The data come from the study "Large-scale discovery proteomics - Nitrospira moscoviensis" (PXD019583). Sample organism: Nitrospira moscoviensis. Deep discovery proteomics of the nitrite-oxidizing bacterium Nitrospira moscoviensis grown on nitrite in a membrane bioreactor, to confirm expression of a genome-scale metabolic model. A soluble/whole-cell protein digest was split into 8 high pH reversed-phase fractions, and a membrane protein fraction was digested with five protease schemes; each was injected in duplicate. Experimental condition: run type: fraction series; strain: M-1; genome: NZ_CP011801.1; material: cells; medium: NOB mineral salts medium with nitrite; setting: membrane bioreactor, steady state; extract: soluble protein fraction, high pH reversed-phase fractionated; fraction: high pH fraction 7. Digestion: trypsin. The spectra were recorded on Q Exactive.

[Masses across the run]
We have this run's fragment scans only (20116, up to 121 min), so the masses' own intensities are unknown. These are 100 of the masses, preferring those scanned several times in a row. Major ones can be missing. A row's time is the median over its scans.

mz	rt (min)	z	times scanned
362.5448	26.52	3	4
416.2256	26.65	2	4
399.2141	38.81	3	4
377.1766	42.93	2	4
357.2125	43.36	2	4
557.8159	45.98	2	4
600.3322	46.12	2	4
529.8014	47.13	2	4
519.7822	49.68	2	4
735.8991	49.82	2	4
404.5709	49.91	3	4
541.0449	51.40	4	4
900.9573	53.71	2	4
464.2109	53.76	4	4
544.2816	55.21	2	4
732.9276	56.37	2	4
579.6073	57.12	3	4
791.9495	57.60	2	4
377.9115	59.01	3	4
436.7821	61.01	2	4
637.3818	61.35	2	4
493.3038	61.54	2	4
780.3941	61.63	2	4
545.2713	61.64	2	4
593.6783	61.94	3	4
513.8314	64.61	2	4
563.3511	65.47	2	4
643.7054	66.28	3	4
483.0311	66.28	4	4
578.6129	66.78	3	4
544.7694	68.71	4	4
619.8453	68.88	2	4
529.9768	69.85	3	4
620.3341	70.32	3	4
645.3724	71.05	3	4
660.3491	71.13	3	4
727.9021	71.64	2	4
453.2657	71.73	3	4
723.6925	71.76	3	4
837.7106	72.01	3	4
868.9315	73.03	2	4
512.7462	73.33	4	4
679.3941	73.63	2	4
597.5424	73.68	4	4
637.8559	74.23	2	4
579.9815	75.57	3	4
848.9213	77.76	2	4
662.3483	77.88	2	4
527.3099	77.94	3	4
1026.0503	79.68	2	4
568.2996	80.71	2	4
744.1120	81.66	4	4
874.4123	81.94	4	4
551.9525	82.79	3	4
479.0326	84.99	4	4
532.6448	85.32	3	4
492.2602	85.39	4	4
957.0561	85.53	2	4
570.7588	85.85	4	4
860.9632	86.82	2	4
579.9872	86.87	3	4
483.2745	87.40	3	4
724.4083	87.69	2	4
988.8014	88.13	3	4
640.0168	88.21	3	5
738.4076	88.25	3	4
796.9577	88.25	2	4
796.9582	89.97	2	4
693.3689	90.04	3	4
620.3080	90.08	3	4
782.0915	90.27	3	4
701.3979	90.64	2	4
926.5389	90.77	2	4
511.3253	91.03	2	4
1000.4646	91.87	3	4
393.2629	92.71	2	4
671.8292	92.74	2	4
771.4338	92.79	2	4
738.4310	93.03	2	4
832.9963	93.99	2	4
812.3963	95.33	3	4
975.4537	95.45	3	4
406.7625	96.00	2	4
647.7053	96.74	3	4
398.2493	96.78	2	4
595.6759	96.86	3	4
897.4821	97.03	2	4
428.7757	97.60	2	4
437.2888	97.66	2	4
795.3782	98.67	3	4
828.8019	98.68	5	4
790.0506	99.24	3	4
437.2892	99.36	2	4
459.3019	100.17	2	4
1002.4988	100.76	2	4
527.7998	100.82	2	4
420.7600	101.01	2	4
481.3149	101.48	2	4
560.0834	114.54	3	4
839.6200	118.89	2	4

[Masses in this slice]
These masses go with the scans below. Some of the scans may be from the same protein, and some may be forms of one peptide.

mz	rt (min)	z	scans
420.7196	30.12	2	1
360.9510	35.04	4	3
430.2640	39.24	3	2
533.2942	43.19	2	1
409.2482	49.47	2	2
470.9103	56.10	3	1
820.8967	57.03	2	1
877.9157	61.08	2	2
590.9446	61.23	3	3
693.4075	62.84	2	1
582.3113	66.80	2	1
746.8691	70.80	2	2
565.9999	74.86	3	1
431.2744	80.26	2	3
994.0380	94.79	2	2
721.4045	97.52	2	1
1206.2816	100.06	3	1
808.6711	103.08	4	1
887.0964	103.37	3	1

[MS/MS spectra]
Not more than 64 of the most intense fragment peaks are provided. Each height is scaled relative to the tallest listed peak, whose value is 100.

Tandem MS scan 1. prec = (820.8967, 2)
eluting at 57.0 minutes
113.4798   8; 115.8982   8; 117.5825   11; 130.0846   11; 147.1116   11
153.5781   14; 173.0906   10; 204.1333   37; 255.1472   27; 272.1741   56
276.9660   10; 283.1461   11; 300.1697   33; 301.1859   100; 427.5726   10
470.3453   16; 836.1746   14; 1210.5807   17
Candidate: WLMPMHQTDSLPGK [fairly high]
Assignments:
113.4798   8 ?; 115.8982   8 ?; 117.5825   11 ?; 130.0846   11 y1-NH3; 147.1116   11 y1
153.5781   14 ?; 173.0906   10 ?; 204.1333   37 y2; 255.1472   27 ?; 272.1741   56 a2
276.9660   10 ?; 283.1461   11 ?; 300.1697   33 b2; 301.1859   100 y3; 427.5726   10 ?
470.3453   16 ?; 836.1746   14 ?; 1210.5807   17 y11

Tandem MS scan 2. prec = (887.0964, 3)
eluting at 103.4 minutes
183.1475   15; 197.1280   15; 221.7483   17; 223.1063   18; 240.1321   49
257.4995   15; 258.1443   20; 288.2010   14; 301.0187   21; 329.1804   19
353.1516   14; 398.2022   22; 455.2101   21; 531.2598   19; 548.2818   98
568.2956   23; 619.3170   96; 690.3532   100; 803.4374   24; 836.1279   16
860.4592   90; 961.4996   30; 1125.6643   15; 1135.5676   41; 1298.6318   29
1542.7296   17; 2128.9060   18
Candidate: GSLANPLDEITSYYSSTGLAAPFER [fairly high]
Assignments:
183.1475   15 ?; 197.1280   15 ?; 221.7483   17 ?; 223.1063   18 ?; 240.1321   49 b3-H2O
257.4995   15 ?; 258.1443   20 b3; 288.2010   14 ?; 301.0187   21 ?; 329.1804   19 b4
353.1516   14 ?; 398.2022   22 ?; 455.2101   21 internal-PLDE; 531.2598   19 ?; 548.2818   98 y4
568.2956   23 internal-PLDEI; 619.3170   96 y5; 690.3532   100 y6; 803.4374   24 y7; 836.1279   16 ?
860.4592   90 y8; 961.4996   30 y9; 1125.6643   15 ?; 1135.5676   41 y11; 1298.6318   29 y12
1542.7296   17 ?; 2128.9060   18 ?

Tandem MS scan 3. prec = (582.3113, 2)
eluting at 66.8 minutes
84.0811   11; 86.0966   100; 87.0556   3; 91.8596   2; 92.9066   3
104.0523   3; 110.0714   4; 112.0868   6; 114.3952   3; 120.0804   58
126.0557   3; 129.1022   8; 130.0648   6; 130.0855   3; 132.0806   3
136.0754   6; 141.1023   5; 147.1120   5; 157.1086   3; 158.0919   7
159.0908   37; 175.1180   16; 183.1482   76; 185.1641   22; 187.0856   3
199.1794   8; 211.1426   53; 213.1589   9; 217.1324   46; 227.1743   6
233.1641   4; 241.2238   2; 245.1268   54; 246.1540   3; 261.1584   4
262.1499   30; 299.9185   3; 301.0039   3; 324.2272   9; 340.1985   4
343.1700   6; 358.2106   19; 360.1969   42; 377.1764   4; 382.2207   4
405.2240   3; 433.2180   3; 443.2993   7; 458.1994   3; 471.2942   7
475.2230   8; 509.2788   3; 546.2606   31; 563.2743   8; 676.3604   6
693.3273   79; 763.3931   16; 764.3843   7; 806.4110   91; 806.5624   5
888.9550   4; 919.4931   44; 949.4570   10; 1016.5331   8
Candidate: FPIIFADNAR [high]
Assignments:
84.0811   11 ?; 86.0966   100 immonium L/I; 87.0556   3 immonium N; 91.8596   2 ?; 92.9066   3 ?
104.0523   3 ?; 110.0714   4 ?; 112.0868   6 immonium R-NH3; 114.3952   3 ?; 120.0804   58 immonium F
126.0557   3 ?; 129.1022   8 ?; 130.0648   6 ?; 130.0855   3 ?; 132.0806   3 ?
136.0754   6 ?; 141.1023   5 ?; 147.1120   5 ?; 157.1086   3 y1-H2O; 158.0919   7 y1-NH3
159.0908   37 ?; 175.1180   16 y1; 183.1482   76 internal-PI-CO; 185.1641   22 ?; 187.0856   3 ?
199.1794   8 internal-II-CO; 211.1426   53 internal-PI; 213.1589   9 ?; 217.1324   46 a2; 227.1743   6 internal-II
233.1641   4 internal-IF-CO; 241.2238   2 ?; 245.1268   54 b2; 246.1540   3 y2; 261.1584   4 internal-IF
262.1499   30 ?; 299.9185   3 ?; 301.0039   3 ?; 324.2272   9 internal-PII; 340.1985   4 b3-H2O
343.1700   6 y3-NH3; 358.2106   19 b3; 360.1969   42 y3; 377.1764   4 ?; 382.2207   4 ?
405.2240   3 ?; 433.2180   3 ?; 443.2993   7 a4; 458.1994   3 y4-NH3; 471.2942   7 b4
475.2230   8 y4; 509.2788   3 ?; 546.2606   31 y5; 563.2743   8 ?; 676.3604   6 ?
693.3273   79 y6; 763.3931   16 ?; 764.3843   7 ?; 806.4110   91 y7; 806.5624   5 ?
888.9550   4 ?; 919.4931   44 y8; 949.4570   10 ?; 1016.5331   8 ?
Further peaks fit a co-eluting peptide: VLWSLSVDSR (2+), giving b2 213.1589; y2 262.1499; y3 377.1764; y5 563.2743; y6 676.3604; y7 763.3931

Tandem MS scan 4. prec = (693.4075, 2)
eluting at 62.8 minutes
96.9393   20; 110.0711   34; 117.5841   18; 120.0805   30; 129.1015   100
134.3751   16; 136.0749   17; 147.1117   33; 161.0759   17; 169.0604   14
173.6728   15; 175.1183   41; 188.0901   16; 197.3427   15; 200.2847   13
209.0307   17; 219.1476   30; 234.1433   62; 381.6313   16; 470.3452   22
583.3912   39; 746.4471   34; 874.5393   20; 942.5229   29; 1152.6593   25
Candidate: FPIRVELSPLSK [low]
Assignments:
96.9393   20 ?; 110.0711   34 ?; 117.5841   18 ?; 120.0805   30 immonium F; 129.1015   100 y1-H2O
134.3751   16 ?; 136.0749   17 ?; 147.1117   33 y1; 161.0759   17 ?; 169.0604   14 ?
173.6728   15 ?; 175.1183   41 ?; 188.0901   16 ?; 197.3427   15 ?; 200.2847   13 ?
209.0307   17 ?; 219.1476   30 ?; 234.1433   62 y2; 381.6313   16 ?; 470.3452   22 ?
583.3912   39 ?; 746.4471   34 ?; 874.5393   20 ?; 942.5229   29 b8; 1152.6593   25 b10

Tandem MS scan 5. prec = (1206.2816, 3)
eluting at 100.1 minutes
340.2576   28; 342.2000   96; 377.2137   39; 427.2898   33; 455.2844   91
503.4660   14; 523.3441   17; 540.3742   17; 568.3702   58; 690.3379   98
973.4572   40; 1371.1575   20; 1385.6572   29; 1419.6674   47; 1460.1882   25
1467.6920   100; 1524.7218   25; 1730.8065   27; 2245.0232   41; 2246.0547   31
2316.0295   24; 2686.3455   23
Candidate: LLDLLLPPPPPRPGFFDTAGDAAAQAPADTPDTTR picked at isotope +2 [low]
Assignments:
340.2576   28 internal-LLL; 342.2000   96 b3; 377.2137   39 y3; 427.2898   33 a4; 455.2844   91 b4
503.4660   14 ?; 523.3441   17 ?; 540.3742   17 a5; 568.3702   58 b5; 690.3379   98 y6
973.4572   40 y9; 1371.1575   20 ?; 1385.6572   29 y14; 1419.6674   47 ?; 1460.1882   25 ?
1467.6920   100 y29++; 1524.7218   25 ?; 1730.8065   27 ?; 2245.0232   41 ?; 2246.0547   31 ?
2316.0295   24 ?; 2686.3455   23 ?

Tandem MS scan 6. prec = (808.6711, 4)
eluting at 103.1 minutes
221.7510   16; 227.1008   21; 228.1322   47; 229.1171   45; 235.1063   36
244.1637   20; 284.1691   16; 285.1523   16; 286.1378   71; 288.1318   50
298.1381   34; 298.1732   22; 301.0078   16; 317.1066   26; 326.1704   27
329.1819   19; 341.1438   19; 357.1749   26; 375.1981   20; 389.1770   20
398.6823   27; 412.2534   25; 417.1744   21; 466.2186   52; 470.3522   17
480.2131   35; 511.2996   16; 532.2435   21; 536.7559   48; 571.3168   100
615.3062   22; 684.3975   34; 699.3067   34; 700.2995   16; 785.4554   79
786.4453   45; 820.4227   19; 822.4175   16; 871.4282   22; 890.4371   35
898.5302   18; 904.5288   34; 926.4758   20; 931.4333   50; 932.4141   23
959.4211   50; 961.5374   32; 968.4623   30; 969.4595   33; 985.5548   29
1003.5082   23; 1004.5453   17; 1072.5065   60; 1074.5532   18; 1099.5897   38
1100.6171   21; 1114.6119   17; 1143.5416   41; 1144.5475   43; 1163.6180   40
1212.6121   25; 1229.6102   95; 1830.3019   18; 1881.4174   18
Candidate: GIDAIIHLAGLSNDVLGDLNPELTYDINHK picked at isotope +1 [fairly high]
Assignments:
221.7510   16 ?; 227.1008   21 ?; 228.1322   47 ?; 229.1171   45 ?; 235.1063   36 ?
244.1637   20 ?; 284.1691   16 y2; 285.1523   16 ?; 286.1378   71 b3; 288.1318   50 ?
298.1381   34 ?; 298.1732   22 ?; 301.0078   16 ?; 317.1066   26 internal-SND; 326.1704   27 ?
329.1819   19 a4; 341.1438   19 internal-NPE; 357.1749   26 b4; 375.1981   20 ?; 389.1770   20 ?
398.6823   27 ?; 412.2534   25 ?; 417.1744   21 ?; 466.2186   52 ?; 470.3522   17 ?
480.2131   35 internal-DINH; 511.2996   16 y4; 532.2435   21 ?; 536.7559   48 ?; 571.3168   100 ?
615.3062   22 y10++; 684.3975   34 ?; 699.3067   34 ?; 700.2995   16 ?; 785.4554   79 ?
786.4453   45 ?; 820.4227   19 ?; 822.4175   16 ?; 871.4282   22 y15++; 890.4371   35 y7
898.5302   18 ?; 904.5288   34 b9; 926.4758   20 ?; 931.4333   50 ?; 932.4141   23 ?
959.4211   50 ?; 961.5374   32 b10; 968.4623   30 ?; 969.4595   33 ?; 985.5548   29 ?
1003.5082   23 y8; 1004.5453   17 ?; 1072.5065   60 ?; 1074.5532   18 ?; 1099.5897   38 ?
1100.6171   21 ?; 1114.6119   17 ?; 1143.5416   41 ?; 1144.5475   43 ?; 1163.6180   40 ?
1212.6121   25 ?; 1229.6102   95 y10; 1830.3019   18 ?; 1881.4174   18 ?

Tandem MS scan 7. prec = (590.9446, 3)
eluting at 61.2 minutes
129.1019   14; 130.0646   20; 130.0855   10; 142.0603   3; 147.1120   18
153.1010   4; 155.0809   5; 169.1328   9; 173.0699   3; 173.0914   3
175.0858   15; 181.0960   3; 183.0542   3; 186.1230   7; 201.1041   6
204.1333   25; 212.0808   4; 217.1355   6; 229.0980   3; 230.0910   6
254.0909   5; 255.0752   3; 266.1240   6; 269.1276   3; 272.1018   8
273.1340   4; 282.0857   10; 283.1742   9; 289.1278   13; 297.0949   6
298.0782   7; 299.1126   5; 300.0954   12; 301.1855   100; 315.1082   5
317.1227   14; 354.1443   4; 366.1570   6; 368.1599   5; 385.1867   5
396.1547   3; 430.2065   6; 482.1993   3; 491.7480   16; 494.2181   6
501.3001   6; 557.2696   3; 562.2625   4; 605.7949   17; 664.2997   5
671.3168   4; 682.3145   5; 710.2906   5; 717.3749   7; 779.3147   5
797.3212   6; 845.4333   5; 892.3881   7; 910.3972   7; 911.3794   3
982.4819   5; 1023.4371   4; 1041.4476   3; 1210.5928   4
Against scan 1, this peptide measures about 130.03 Da heavier. Recurring here: that scan's y1, y2, y3 and y11. Moved by the same mass: scan 1's b2 to 430.2065 (b3 here).
Candidate: NW(ox)LMPMHQTDSLPGK [high]
Assignments:
129.1019   14 y1-H2O; 130.0646   20 ?; 130.0855   10 y1-NH3; 142.0603   3 ?; 147.1120   18 y1
153.1010   4 ?; 155.0809   5 internal-PG; 169.1328   9 ?; 173.0699   3 ?; 173.0914   3 ?
175.0858   15 ?; 181.0960   3 ?; 183.0542   3 ?; 186.1230   7 y2-H2O; 201.1041   6 internal-MP-CO
204.1333   25 y2; 212.0808   4 ?; 217.1355   6 ?; 229.0980   3 internal-MP; 230.0910   6 ?
254.0909   5 ?; 255.0752   3 ?; 266.1240   6 internal-HQ; 269.1276   3 ?; 272.1018   8 ?
273.1340   4 ?; 282.0857   10 ?; 283.1742   9 y3-H2O; 289.1278   13 a2; 297.0949   6 ?
298.0782   7 ?; 299.1126   5 b2-H2O; 300.0954   12 b2-NH3; 301.1855   100 y3; 315.1082   5 ?
317.1227   14 b2; 354.1443   4 ?; 366.1570   6 internal-PMH; 368.1599   5 ?; 385.1867   5 ?
396.1547   3 ?; 430.2065   6 b3; 482.1993   3 internal-HQTD; 491.7480   16 y9++; 494.2181   6 internal-PMHQ
501.3001   6 y5; 557.2696   3 y10++; 562.2625   4 ?; 605.7949   17 y11++; 664.2997   5 ?
671.3168   4 y12++; 682.3145   5 ?; 710.2906   5 internal-PMHQTD; 717.3749   7 y7; 779.3147   5 ?
797.3212   6 ?; 845.4333   5 y8; 892.3881   7 ?; 910.3972   7 ?; 911.3794   3 ?
982.4819   5 y9; 1023.4371   4 ?; 1041.4476   3 ?; 1210.5928   4 y11

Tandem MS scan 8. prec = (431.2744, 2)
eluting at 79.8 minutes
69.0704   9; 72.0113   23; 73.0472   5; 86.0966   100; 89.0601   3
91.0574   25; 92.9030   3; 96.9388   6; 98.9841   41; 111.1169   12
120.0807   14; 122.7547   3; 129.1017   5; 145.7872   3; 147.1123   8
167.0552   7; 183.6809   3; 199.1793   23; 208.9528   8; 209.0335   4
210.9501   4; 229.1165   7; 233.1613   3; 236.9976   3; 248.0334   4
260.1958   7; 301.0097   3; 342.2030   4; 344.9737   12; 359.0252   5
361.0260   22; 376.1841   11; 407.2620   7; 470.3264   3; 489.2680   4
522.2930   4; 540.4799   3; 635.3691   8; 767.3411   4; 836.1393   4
Candidate: LLIDFLK [high]
Assignments:
69.0704   9 ?; 72.0113   23 ?; 73.0472   5 ?; 86.0966   100 immonium L/I; 89.0601   3 ?
91.0574   25 ?; 92.9030   3 ?; 96.9388   6 ?; 98.9841   41 ?; 111.1169   12 ?
120.0807   14 immonium F; 122.7547   3 ?; 129.1017   5 y1-H2O; 145.7872   3 ?; 147.1123   8 y1
167.0552   7 ?; 183.6809   3 ?; 199.1793   23 a2; 208.9528   8 ?; 209.0335   4 ?
210.9501   4 ?; 229.1165   7 internal-ID; 233.1613   3 ?; 236.9976   3 ?; 248.0334   4 ?
260.1958   7 y2; 301.0097   3 ?; 342.2030   4 internal-LID; 344.9737   12 ?; 359.0252   5 ?
361.0260   22 ?; 376.1841   11 internal-IDF; 407.2620   7 y3; 470.3264   3 ?; 489.2680   4 internal-LIDF
522.2930   4 y4; 540.4799   3 ?; 635.3691   8 y5; 767.3411   4 ?; 836.1393   4 ?

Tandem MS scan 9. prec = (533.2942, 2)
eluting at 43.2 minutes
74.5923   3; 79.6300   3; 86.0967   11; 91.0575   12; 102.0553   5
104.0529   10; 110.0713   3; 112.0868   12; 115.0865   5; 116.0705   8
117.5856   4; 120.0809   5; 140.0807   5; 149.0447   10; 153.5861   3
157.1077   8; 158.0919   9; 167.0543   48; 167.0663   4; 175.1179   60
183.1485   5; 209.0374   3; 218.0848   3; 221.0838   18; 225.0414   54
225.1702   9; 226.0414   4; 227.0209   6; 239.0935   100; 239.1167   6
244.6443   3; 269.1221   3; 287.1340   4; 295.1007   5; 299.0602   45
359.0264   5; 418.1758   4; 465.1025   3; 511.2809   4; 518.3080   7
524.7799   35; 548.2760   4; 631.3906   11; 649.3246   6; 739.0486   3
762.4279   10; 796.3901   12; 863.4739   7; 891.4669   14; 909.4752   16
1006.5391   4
Candidate: RLFTIMER [high]
Assignments:
74.5923   3 ?; 79.6300   3 ?; 86.0967   11 immonium L/I; 91.0575   12 ?; 102.0553   5 immonium E
104.0529   10 immonium M; 110.0713   3 ?; 112.0868   12 immonium R-NH3; 115.0865   5 ?; 116.0705   8 ?
117.5856   4 ?; 120.0809   5 immonium F; 140.0807   5 ?; 149.0447   10 ?; 153.5861   3 ?
157.1077   8 y1-H2O; 158.0919   9 y1-NH3; 167.0543   48 ?; 167.0663   4 ?; 175.1179   60 y1
183.1485   5 ?; 209.0374   3 ?; 218.0848   3 ?; 221.0838   18 ?; 225.0414   54 ?
225.1702   9 ?; 226.0414   4 ?; 227.0209   6 ?; 239.0935   100 ?; 239.1167   6 ?
244.6443   3 ?; 269.1221   3 ?; 287.1340   4 y2-NH3; 295.1007   5 ?; 299.0602   45 ?
359.0264   5 ?; 418.1758   4 y3-NH3; 465.1025   3 ?; 511.2809   4 ?; 518.3080   7 b4
524.7799   35 prec-NH3++; 548.2760   4 y4; 631.3906   11 b5; 649.3246   6 y5; 739.0486   3 ?
762.4279   10 b6; 796.3901   12 y6; 863.4739   7 a7; 891.4669   14 b7; 909.4752   16 y7
1006.5391   4 ?

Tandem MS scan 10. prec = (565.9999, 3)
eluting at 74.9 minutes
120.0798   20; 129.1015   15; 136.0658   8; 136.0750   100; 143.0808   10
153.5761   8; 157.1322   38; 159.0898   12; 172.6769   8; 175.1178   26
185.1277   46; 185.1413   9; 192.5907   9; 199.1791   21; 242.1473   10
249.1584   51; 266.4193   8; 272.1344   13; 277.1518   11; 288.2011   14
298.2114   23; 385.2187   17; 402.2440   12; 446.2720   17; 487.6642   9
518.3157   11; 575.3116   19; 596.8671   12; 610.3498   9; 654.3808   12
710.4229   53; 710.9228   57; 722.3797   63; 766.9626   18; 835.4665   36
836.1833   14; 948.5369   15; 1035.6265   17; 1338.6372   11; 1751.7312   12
Candidate: YLLDRPPLAAALINR [fairly high]
Assignments:
120.0798   20 ?; 129.1015   15 ?; 136.0658   8 ?; 136.0750   100 immonium Y; 143.0808   10 ?
153.5761   8 ?; 157.1322   38 ?; 159.0898   12 ?; 172.6769   8 ?; 175.1178   26 y1
185.1277   46 ?; 185.1413   9 ?; 192.5907   9 ?; 199.1791   21 ?; 242.1473   10 ?
249.1584   51 a2; 266.4193   8 ?; 272.1344   13 y2-NH3; 277.1518   11 b2; 288.2011   14 ?
298.2114   23 ?; 385.2187   17 y3-NH3; 402.2440   12 y3; 446.2720   17 ?; 487.6642   9 ?
518.3157   11 y10++; 575.3116   19 ?; 596.8671   12 ?; 610.3498   9 ?; 654.3808   12 ?
710.4229   53 y13++; 710.9228   57 y13++ iso1; 722.3797   63 ?; 766.9626   18 y14++; 835.4665   36 ?
836.1833   14 ?; 948.5369   15 ?; 1035.6265   17 y10; 1338.6372   11 ?; 1751.7312   12 ?
Further peaks fit a co-eluting peptide: ALLLFETVAR (2+), giving b2 185.1277; b3 298.2114; y4 446.2720; y5 575.3116; y6 722.3797; y7 835.4665

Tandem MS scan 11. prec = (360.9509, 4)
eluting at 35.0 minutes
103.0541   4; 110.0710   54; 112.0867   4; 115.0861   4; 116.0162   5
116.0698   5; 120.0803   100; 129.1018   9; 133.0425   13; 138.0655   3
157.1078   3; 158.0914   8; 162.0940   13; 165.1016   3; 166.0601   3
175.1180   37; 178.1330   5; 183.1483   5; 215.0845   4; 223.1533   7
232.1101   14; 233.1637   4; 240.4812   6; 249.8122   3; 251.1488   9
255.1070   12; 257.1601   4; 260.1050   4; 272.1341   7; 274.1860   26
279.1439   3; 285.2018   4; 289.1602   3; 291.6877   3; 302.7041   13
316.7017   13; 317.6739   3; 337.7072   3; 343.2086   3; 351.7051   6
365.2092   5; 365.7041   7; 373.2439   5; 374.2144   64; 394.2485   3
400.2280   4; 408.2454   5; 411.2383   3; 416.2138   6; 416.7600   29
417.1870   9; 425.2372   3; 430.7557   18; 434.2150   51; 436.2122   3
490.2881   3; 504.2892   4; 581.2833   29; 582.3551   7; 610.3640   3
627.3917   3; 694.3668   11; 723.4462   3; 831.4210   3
Candidate: DRKPIHLFC(cam)VR [high]
Assignments:
103.0541   4 ?; 110.0710   54 immonium H; 112.0867   4 immonium R-NH3; 115.0861   4 ?; 116.0162   5 ?
116.0698   5 ?; 120.0803   100 immonium F; 129.1018   9 ?; 133.0425   13 immonium C(cam); 138.0655   3 ?
157.1078   3 y1-H2O; 158.0914   8 y1-NH3; 162.0940   13 ?; 165.1016   3 ?; 166.0601   3 ?
175.1180   37 y1; 178.1330   5 ?; 183.1483   5 ?; 215.0845   4 ?; 223.1533   7 internal-IH-CO
232.1101   14 internal-C(cam)V-CO; 233.1637   4 ?; 240.4812   6 ?; 249.8122   3 b6+++; 251.1488   9 internal-IH
255.1070   12 b2-NH3; 257.1601   4 y2-NH3; 260.1050   4 internal-C(cam)V; 272.1341   7 b2; 274.1860   26 y2
279.1439   3 ?; 285.2018   4 internal-RK; 289.1602   3 ?; 291.6877   3 ?; 302.7041   13 ?
316.7017   13 ?; 317.6739   3 ?; 337.7072   3 ?; 343.2086   3 ?; 351.7051   6 ?
365.2092   5 b6-H2O++; 365.7041   7 b6-NH3++; 373.2439   5 ?; 374.2144   64 b6++; 394.2485   3 ?
400.2280   4 b3; 408.2454   5 ?; 411.2383   3 ?; 416.2138   6 y6++; 416.7600   29 ?
417.1870   9 y3-NH3; 425.2372   3 ?; 430.7557   18 b7++; 434.2150   51 y3; 436.2122   3 ?
490.2881   3 ?; 504.2892   4 b8++; 581.2833   29 y4; 582.3551   7 ?; 610.3640   3 b5
627.3917   3 ?; 694.3668   11 y5; 723.4462   3 ?; 831.4210   3 y6

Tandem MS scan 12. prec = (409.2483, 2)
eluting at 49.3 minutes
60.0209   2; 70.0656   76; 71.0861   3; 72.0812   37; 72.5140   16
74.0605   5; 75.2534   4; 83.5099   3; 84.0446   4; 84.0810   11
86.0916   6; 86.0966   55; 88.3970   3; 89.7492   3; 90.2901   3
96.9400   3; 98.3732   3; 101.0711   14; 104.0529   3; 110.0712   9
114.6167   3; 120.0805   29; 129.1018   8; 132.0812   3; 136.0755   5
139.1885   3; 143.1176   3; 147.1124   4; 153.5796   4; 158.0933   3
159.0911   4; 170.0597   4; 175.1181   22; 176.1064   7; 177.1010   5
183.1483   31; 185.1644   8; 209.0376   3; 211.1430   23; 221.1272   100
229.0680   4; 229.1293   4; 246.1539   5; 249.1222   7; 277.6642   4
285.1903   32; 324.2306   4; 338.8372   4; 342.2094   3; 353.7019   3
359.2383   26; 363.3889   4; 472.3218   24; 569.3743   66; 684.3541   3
Candidate: TFPLLAR [high]
Assignments:
60.0209   2 ?; 70.0656   76 immonium P; 71.0861   3 ?; 72.0812   37 ?; 72.5140   16 ?
74.0605   5 a1; 75.2534   4 ?; 83.5099   3 ?; 84.0446   4 ?; 84.0810   11 ?
86.0916   6 ?; 86.0966   55 immonium L/I; 88.3970   3 ?; 89.7492   3 ?; 90.2901   3 ?
96.9400   3 ?; 98.3732   3 ?; 101.0711   14 ?; 104.0529   3 ?; 110.0712   9 ?
114.6167   3 ?; 120.0805   29 immonium F; 129.1018   8 ?; 132.0812   3 ?; 136.0755   5 ?
139.1885   3 ?; 143.1176   3 ?; 147.1124   4 ?; 153.5796   4 ?; 158.0933   3 y1-NH3
159.0911   4 ?; 170.0597   4 ?; 175.1181   22 y1; 176.1064   7 ?; 177.1010   5 ?
183.1483   31 internal-PL-CO; 185.1644   8 ?; 209.0376   3 ?; 211.1430   23 internal-PL; 221.1272   100 a2
229.0680   4 ?; 229.1293   4 y2-NH3; 246.1539   5 y2; 249.1222   7 b2; 277.6642   4 ?
285.1903   32 y5++; 324.2306   4 ?; 338.8372   4 ?; 342.2094   3 y3-NH3; 353.7019   3 ?
359.2383   26 y3; 363.3889   4 ?; 472.3218   24 y4; 569.3743   66 y5; 684.3541   3 ?

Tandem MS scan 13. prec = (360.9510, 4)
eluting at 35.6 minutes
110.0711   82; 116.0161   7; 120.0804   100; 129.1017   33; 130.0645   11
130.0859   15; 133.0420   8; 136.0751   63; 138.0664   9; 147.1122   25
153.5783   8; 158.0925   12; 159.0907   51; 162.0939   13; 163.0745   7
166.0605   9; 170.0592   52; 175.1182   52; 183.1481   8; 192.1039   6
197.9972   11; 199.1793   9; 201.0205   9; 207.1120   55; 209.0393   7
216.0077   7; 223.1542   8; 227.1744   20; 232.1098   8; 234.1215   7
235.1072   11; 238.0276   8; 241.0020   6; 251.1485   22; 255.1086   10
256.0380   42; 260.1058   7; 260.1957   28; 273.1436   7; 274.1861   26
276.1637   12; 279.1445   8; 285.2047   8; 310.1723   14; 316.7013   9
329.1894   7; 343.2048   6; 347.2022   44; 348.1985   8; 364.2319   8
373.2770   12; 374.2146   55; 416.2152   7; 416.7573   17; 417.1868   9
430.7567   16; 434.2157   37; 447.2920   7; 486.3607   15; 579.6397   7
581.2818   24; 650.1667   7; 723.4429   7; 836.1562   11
Same precursor as scan 11. Recurring here: that scan's b6++, b7++, y1, y2, y3, y4 and y6++.
Candidate: DRKPIHLFC(cam)VR [high]
Assignments:
110.0711   82 immonium H; 116.0161   7 ?; 120.0804   100 immonium F; 129.1017   33 ?; 130.0645   11 ?
130.0859   15 ?; 133.0420   8 immonium C(cam); 136.0751   63 ?; 138.0664   9 ?; 147.1122   25 ?
153.5783   8 ?; 158.0925   12 y1-NH3; 159.0907   51 ?; 162.0939   13 ?; 163.0745   7 ?
166.0605   9 ?; 170.0592   52 ?; 175.1182   52 y1; 183.1481   8 ?; 192.1039   6 b3-NH3++
197.9972   11 ?; 199.1793   9 ?; 201.0205   9 ?; 207.1120   55 ?; 209.0393   7 ?
216.0077   7 ?; 223.1542   8 ?; 227.1744   20 ?; 232.1098   8 ?; 234.1215   7 ?
235.1072   11 ?; 238.0276   8 ?; 241.0020   6 ?; 251.1485   22 ?; 255.1086   10 b2-NH3
256.0380   42 ?; 260.1058   7 ?; 260.1957   28 ?; 273.1436   7 ?; 274.1861   26 y2
276.1637   12 ?; 279.1445   8 ?; 285.2047   8 ?; 310.1723   14 ?; 316.7013   9 ?
329.1894   7 ?; 343.2048   6 ?; 347.2022   44 ?; 348.1985   8 internal-PIH; 364.2319   8 internal-IHL
373.2770   12 ?; 374.2146   55 b6++; 416.2152   7 y6++; 416.7573   17 ?; 417.1868   9 y3-NH3
430.7567   16 b7++; 434.2157   37 y3; 447.2920   7 ?; 486.3607   15 ?; 579.6397   7 ?
581.2818   24 y4; 650.1667   7 ?; 723.4429   7 ?; 836.1562   11 ?

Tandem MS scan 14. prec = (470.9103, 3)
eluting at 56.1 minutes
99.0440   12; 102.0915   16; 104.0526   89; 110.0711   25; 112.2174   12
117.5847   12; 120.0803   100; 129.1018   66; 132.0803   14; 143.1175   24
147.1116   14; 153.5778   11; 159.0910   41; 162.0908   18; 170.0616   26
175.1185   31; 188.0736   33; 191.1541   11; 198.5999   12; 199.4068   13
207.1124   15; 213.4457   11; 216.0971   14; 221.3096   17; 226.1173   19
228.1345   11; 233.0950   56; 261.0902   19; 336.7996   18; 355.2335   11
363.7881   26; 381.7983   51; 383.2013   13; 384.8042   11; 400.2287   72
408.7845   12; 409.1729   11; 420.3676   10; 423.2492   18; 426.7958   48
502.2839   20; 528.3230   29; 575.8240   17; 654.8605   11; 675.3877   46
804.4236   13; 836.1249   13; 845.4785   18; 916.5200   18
Candidate: MEFSAGLFKPQR [high]
Assignments:
99.0440   12 ?; 102.0915   16 ?; 104.0526   89 immonium M; 110.0711   25 ?; 112.2174   12 ?
117.5847   12 ?; 120.0803   100 immonium F; 129.1018   66 ?; 132.0803   14 ?; 143.1175   24 ?
147.1116   14 ?; 153.5778   11 ?; 159.0910   41 ?; 162.0908   18 ?; 170.0616   26 ?
175.1185   31 y1; 188.0736   33 ?; 191.1541   11 ?; 198.5999   12 ?; 199.4068   13 ?
207.1124   15 ?; 213.4457   11 ?; 216.0971   14 internal-SAG; 221.3096   17 ?; 226.1173   19 internal-PQ
228.1345   11 ?; 233.0950   56 a2; 261.0902   19 b2; 336.7996   18 ?; 355.2335   11 ?
363.7881   26 ?; 381.7983   51 ?; 383.2013   13 y3-NH3; 384.8042   11 ?; 400.2287   72 y3
408.7845   12 ?; 409.1729   11 ?; 420.3676   10 ?; 423.2492   18 y7++; 426.7958   48 ?
502.2839   20 y9++; 528.3230   29 y4; 575.8240   17 y10++; 654.8605   11 ?; 675.3877   46 y5
804.4236   13 ?; 836.1249   13 ?; 845.4785   18 ?; 916.5200   18 y8

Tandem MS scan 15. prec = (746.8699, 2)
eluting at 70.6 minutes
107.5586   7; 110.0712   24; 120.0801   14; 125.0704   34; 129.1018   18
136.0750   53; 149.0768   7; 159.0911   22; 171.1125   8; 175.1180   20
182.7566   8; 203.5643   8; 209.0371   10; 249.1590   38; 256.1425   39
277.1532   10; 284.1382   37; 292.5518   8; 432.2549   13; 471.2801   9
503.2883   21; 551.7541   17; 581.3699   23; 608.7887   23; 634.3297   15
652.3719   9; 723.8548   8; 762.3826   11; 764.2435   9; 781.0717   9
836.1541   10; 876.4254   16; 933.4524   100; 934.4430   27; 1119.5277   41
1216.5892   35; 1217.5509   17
Candidate: IYPWGNQMAGLSR [high]
Assignments:
107.5586   7 ?; 110.0712   24 ?; 120.0801   14 ?; 125.0704   34 ?; 129.1018   18 ?
136.0750   53 immonium Y; 149.0768   7 ?; 159.0911   22 immonium W; 171.1125   8 internal-GL; 175.1180   20 y1
182.7566   8 ?; 203.5643   8 ?; 209.0371   10 ?; 249.1590   38 a2; 256.1425   39 internal-PW-CO
277.1532   10 b2; 284.1382   37 internal-PW; 292.5518   8 ?; 432.2549   13 y4; 471.2801   9 ?
503.2883   21 y5; 551.7541   17 y10-NH3++; 581.3699   23 ?; 608.7887   23 y11++; 634.3297   15 y6
652.3719   9 ?; 723.8548   8 ?; 762.3826   11 y7; 764.2435   9 ?; 781.0717   9 ?
836.1541   10 ?; 876.4254   16 y8; 933.4524   100 y9; 934.4430   27 ?; 1119.5277   41 y10
1216.5892   35 y11; 1217.5509   17 ?

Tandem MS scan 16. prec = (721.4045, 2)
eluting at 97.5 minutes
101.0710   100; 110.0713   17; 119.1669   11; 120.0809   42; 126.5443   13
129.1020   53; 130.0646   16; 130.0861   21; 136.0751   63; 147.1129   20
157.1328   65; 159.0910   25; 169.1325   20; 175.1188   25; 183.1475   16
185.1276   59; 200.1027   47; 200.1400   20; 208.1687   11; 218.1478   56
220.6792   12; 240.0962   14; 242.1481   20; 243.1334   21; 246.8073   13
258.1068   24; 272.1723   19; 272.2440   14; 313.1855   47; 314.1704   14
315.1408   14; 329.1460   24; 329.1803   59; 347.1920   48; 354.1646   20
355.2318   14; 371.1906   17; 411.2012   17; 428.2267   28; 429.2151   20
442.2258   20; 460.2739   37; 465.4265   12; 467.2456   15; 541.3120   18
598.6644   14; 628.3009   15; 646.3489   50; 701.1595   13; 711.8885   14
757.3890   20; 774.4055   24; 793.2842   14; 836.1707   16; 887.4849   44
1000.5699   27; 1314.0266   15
Candidate: LAQELLQWIEAK [high]
Assignments:
101.0710   100 immonium Q; 110.0713   17 ?; 119.1669   11 ?; 120.0809   42 ?; 126.5443   13 ?
129.1020   53 y1-H2O; 130.0646   16 ?; 130.0861   21 y1-NH3; 136.0751   63 ?; 147.1129   20 y1
157.1328   65 a2; 159.0910   25 immonium W; 169.1325   20 ?; 175.1188   25 ?; 183.1475   16 ?
185.1276   59 b2; 200.1027   47 internal-AQ; 200.1400   20 ?; 208.1687   11 ?; 218.1478   56 y2
220.6792   12 ?; 240.0962   14 internal-QE-H2O; 242.1481   20 internal-LQ; 243.1334   21 internal-EL; 246.8073   13 ?
258.1068   24 internal-QE; 272.1723   19 ?; 272.2440   14 ?; 313.1855   47 b3; 314.1704   14 internal-IEA
315.1408   14 internal-QW; 329.1460   24 ?; 329.1803   59 y3-H2O; 347.1920   48 y3; 354.1646   20 ?
355.2318   14 internal-LLQ; 371.1906   17 internal-QEL; 411.2012   17 ?; 428.2267   28 internal-LQW; 429.2151   20 ?
442.2258   20 b4; 460.2739   37 y4; 465.4265   12 ?; 467.2456   15 ?; 541.3120   18 internal-LLQW
598.6644   14 ?; 628.3009   15 ?; 646.3489   50 y5; 701.1595   13 ?; 711.8885   14 ?
757.3890   20 y6-NH3; 774.4055   24 y6; 793.2842   14 ?; 836.1707   16 ?; 887.4849   44 y7
1000.5699   27 y8; 1314.0266   15 ?

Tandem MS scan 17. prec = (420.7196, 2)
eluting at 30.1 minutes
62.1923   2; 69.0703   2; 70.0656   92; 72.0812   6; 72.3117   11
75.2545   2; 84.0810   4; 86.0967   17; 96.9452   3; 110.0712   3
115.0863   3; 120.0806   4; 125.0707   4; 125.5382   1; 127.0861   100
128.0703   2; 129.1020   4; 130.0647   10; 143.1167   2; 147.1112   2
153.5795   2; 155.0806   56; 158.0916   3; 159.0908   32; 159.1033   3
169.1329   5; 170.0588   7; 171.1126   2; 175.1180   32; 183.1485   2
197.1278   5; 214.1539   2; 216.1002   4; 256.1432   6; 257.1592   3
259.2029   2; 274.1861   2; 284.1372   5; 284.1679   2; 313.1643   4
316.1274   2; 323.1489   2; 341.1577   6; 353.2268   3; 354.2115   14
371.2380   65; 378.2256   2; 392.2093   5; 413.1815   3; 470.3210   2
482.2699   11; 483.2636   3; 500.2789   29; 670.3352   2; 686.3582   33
Candidate: GPWEPVR [high]
Assignments:
62.1923   2 ?; 69.0703   2 ?; 70.0656   92 immonium P; 72.0812   6 immonium V; 72.3117   11 ?
75.2545   2 ?; 84.0810   4 ?; 86.0967   17 ?; 96.9452   3 ?; 110.0712   3 ?
115.0863   3 ?; 120.0806   4 ?; 125.0707   4 ?; 125.5382   1 ?; 127.0861   100 a2
128.0703   2 ?; 129.1020   4 ?; 130.0647   10 ?; 143.1167   2 ?; 147.1112   2 ?
153.5795   2 ?; 155.0806   56 b2; 158.0916   3 y1-NH3; 159.0908   32 immonium W; 159.1033   3 ?
169.1329   5 internal-PV-CO; 170.0588   7 ?; 171.1126   2 ?; 175.1180   32 y1; 183.1485   2 ?
197.1278   5 internal-PV; 214.1539   2 ?; 216.1002   4 ?; 256.1432   6 internal-PW-CO; 257.1592   3 y2-NH3
259.2029   2 ?; 274.1861   2 y2; 284.1372   5 internal-PW; 284.1679   2 ?; 313.1643   4 a3
316.1274   2 internal-WE; 323.1489   2 b3-H2O; 341.1577   6 b3; 353.2268   3 y3-H2O; 354.2115   14 y3-NH3
371.2380   65 y3; 378.2256   2 ?; 392.2093   5 y6++; 413.1815   3 internal-PWE; 470.3210   2 ?
482.2699   11 y4-H2O; 483.2636   3 ?; 500.2789   29 y4; 670.3352   2 ?; 686.3582   33 y5

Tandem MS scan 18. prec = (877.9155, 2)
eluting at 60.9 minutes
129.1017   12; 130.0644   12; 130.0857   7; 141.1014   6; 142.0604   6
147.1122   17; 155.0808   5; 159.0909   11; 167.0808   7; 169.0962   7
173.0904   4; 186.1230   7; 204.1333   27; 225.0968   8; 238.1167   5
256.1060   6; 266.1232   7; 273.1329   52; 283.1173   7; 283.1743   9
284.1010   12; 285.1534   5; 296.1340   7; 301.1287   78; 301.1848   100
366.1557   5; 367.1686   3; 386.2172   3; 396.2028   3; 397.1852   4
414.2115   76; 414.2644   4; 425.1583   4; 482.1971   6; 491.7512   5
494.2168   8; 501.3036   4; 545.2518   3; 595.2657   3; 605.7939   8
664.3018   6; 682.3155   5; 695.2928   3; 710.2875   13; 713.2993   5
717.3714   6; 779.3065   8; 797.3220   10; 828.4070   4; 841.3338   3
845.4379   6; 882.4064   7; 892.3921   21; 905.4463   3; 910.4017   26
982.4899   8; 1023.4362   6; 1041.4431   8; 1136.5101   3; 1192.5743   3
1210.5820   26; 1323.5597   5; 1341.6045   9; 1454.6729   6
Relative to scan 7, the neutral mass is about 16.00 Da lighter. The peaks in common include that scan's y3, y5, y7, y8, y9, y9++, y11 and y11++. Shifted by that mass: scan 7's b2 to 301.1287, b3 to 414.2115.
Candidate: NWLMPMHQTDSLPGK [high]
Assignments:
129.1017   12 y1-H2O; 130.0644   12 ?; 130.0857   7 y1-NH3; 141.1014   6 ?; 142.0604   6 ?
147.1122   17 y1; 155.0808   5 internal-PG; 159.0909   11 immonium W; 167.0808   7 ?; 169.0962   7 ?
173.0904   4 ?; 186.1230   7 y2-H2O; 204.1333   27 y2; 225.0968   8 ?; 238.1167   5 ?
256.1060   6 ?; 266.1232   7 internal-HQ; 273.1329   52 a2; 283.1173   7 b2-H2O; 283.1743   9 y3-H2O
284.1010   12 b2-NH3; 285.1534   5 ?; 296.1340   7 ?; 301.1287   78 b2; 301.1848   100 y3
366.1557   5 internal-PMH; 367.1686   3 internal-HQT; 386.2172   3 a3; 396.2028   3 b3-H2O; 397.1852   4 b3-NH3
414.2115   76 b3; 414.2644   4 y4; 425.1583   4 ?; 482.1971   6 internal-HQTD; 491.7512   5 y9++
494.2168   8 internal-PMHQ; 501.3036   4 y5; 545.2518   3 b4; 595.2657   3 internal-PMHQT; 605.7939   8 y11++
664.3018   6 ?; 682.3155   5 ?; 695.2928   3 ?; 710.2875   13 internal-PMHQTD; 713.2993   5 ?
717.3714   6 y7; 779.3065   8 ?; 797.3220   10 ?; 828.4070   4 y8-NH3; 841.3338   3 ?
845.4379   6 y8; 882.4064   7 a7; 892.3921   21 b7-H2O; 905.4463   3 ?; 910.4017   26 b7
982.4899   8 y9; 1023.4362   6 ?; 1041.4431   8 ?; 1136.5101   3 ?; 1192.5743   3 y11-H2O
1210.5820   26 y11; 1323.5597   5 b11-H2O; 1341.6045   9 y12; 1454.6729   6 ?

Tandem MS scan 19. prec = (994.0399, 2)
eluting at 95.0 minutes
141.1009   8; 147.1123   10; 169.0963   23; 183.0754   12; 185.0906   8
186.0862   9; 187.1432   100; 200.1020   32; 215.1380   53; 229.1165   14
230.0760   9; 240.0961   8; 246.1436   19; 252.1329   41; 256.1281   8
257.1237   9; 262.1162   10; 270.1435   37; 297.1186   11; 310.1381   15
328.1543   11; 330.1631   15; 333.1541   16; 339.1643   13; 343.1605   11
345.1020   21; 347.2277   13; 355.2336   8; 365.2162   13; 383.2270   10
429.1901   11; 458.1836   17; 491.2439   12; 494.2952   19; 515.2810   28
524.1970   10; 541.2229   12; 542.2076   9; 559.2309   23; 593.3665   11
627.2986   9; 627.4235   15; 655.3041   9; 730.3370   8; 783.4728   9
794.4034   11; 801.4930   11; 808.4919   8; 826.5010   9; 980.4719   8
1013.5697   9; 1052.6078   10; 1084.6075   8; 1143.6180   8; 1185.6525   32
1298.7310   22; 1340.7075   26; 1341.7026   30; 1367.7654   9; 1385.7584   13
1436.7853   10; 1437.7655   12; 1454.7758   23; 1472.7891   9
Candidate: no reliable match
Some peaks fit a peptide that may have been co-isolated: AQQGFNPTETATFVFSLK (2+), giving y1 147.1123; b2 200.1020; y3 347.2277; y4 494.2952; y5 593.3665; y9 1013.5697; y12 1340.7075

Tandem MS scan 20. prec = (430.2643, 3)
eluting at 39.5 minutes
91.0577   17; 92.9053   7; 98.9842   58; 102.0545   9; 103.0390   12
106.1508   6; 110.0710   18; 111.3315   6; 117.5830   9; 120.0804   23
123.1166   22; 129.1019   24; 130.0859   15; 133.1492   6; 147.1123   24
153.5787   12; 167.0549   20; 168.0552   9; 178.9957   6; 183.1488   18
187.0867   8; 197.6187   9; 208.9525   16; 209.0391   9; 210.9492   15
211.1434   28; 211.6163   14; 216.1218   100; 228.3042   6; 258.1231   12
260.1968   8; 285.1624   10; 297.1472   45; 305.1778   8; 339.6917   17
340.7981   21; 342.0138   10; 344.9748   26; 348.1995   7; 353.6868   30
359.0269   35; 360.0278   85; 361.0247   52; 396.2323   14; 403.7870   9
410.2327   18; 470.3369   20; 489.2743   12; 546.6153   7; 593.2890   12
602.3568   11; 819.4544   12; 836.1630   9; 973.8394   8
Candidate: RQHGNLLPLLK [high]
Assignments:
91.0577   17 ?; 92.9053   7 ?; 98.9842   58 ?; 102.0545   9 ?; 103.0390   12 ?
106.1508   6 ?; 110.0710   18 immonium H; 111.3315   6 ?; 117.5830   9 ?; 120.0804   23 ?
123.1166   22 ?; 129.1019   24 y1-H2O; 130.0859   15 y1-NH3; 133.1492   6 ?; 147.1123   24 y1
153.5787   12 ?; 167.0549   20 ?; 168.0552   9 ?; 178.9957   6 ?; 183.1488   18 ?
187.0867   8 ?; 197.6187   9 ?; 208.9525   16 ?; 209.0391   9 ?; 210.9492   15 ?
211.1434   28 ?; 211.6163   14 b3++; 216.1218   100 ?; 228.3042   6 ?; 258.1231   12 ?
260.1968   8 y2; 285.1624   10 b2; 297.1472   45 b5++; 305.1778   8 ?; 339.6917   17 ?
340.7981   21 ?; 342.0138   10 ?; 344.9748   26 ?; 348.1995   7 ?; 353.6868   30 b6++
359.0269   35 ?; 360.0278   85 ?; 361.0247   52 ?; 396.2323   14 ?; 403.7870   9 ?
410.2327   18 b7++; 470.3369   20 y4; 489.2743   12 ?; 546.6153   7 ?; 593.2890   12 b5
602.3568   11 ?; 819.4544   12 b7; 836.1630   9 ?; 973.8394   8 ?

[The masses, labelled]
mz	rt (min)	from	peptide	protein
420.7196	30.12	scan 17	GPWEPVR	Putative Nitrite oxidoreductase, alpha subunit (A0A0K2GJY5)
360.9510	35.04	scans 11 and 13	DRKPIHLFC(cam)VR	Uncharacterized protein (A0A0K2GID2)
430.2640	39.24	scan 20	RQHGNLLPLLK	Putative (Glutamate-ammonia-ligase) adenylyltransferase, subunit A (Modular protein) (A0A0K2GAU2)
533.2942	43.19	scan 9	RLFTIMER	hslU
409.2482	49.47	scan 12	TFPLLAR	Putative (Glutamate-ammonia-ligase) adenylyltransferase, subunit A (Modular protein) (A0A0K2GAU2)
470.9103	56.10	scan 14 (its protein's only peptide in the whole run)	MEFSAGLFKPQR	DUF502 domain-containing protein (A0A0K2G7U6) (rests on one peptide)
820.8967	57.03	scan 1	WLMPMHQTDSLPGK	Putative Nitrite oxidoreductase, alpha subunit (A0A0K2GJY5)
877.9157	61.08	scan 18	NWLMPMHQTDSLPGK	Putative Nitrite oxidoreductase, alpha subunit (A0A0K2GJY5)
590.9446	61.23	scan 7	NW(ox)LMPMHQTDSLPGK	Putative Nitrite oxidoreductase, alpha subunit (A0A0K2GJY5)
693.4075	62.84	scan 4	FPIRVELSPLSK (uncertain)	hslU, if the peptide is right
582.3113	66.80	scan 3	FPIIFADNAR	UDP-2,3-diacylglucosamine pyrophosphatase (A0A0K2GH48)
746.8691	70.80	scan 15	IYPWGNQMAGLSR	Sulfatase-modifying factor enzyme-like domain-containing protein (A0A0K2GJ04)
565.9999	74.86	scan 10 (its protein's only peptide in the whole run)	YLLDRPPLAAALINR	Methanolan biosynthesis EpsI domain-containing protein (A0A0K2GG33) (rests on one peptide)
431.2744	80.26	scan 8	LLIDFLK	Uncharacterized protein (A0A0K2GID2)
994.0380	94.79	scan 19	no label	-
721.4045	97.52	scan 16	LAQELLQWIEAK	Putative (Glutamate-ammonia-ligase) adenylyltransferase, subunit A (Modular protein) (A0A0K2GAU2)
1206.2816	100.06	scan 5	LLDLLLPPPPPRPGFFDTAGDAAAQAPADTPDTTR picked at isotope +2 (uncertain)	hslU, if the peptide is right
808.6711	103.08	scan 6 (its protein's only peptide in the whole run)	GIDAIIHLAGLSNDVLGDLNPELTYDINHK picked at isotope +1	NAD-dependent epimerase/dehydratase (A0A0K2GFS2) (rests on one peptide)
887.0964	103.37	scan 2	GSLANPLDEITSYYSSTGLAAPFER	Putative (Glutamate-ammonia-ligase) adenylyltransferase, subunit A (Modular protein) (A0A0K2GAU2)

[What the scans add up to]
- Scans 1, 7, 17 and 18: 3 peptides of Putative Nitrite oxidoreductase, alpha subunit (NITMOv2_4538, A0A0K2GJY5). These scans cover residues 1059-1073 and 1114-1120 of its 1145 residues.
- Scans 2, 12, 16 and 20: 4 peptides of Putative (Glutamate-ammonia-ligase) adenylyltransferase, subunit A (Modular protein) (NITMOv2_1289, A0A0K2GAU2). These scans cover residues 332-338, 353-363, 510-521 and 539-563 of its 751 residues.
- Scans 8, 11 and 13: 2 peptides of Uncharacterized protein (NITMOv2_4347, A0A0K2GID2). These scans cover residues 40-46 and 78-88 of its 186 residues.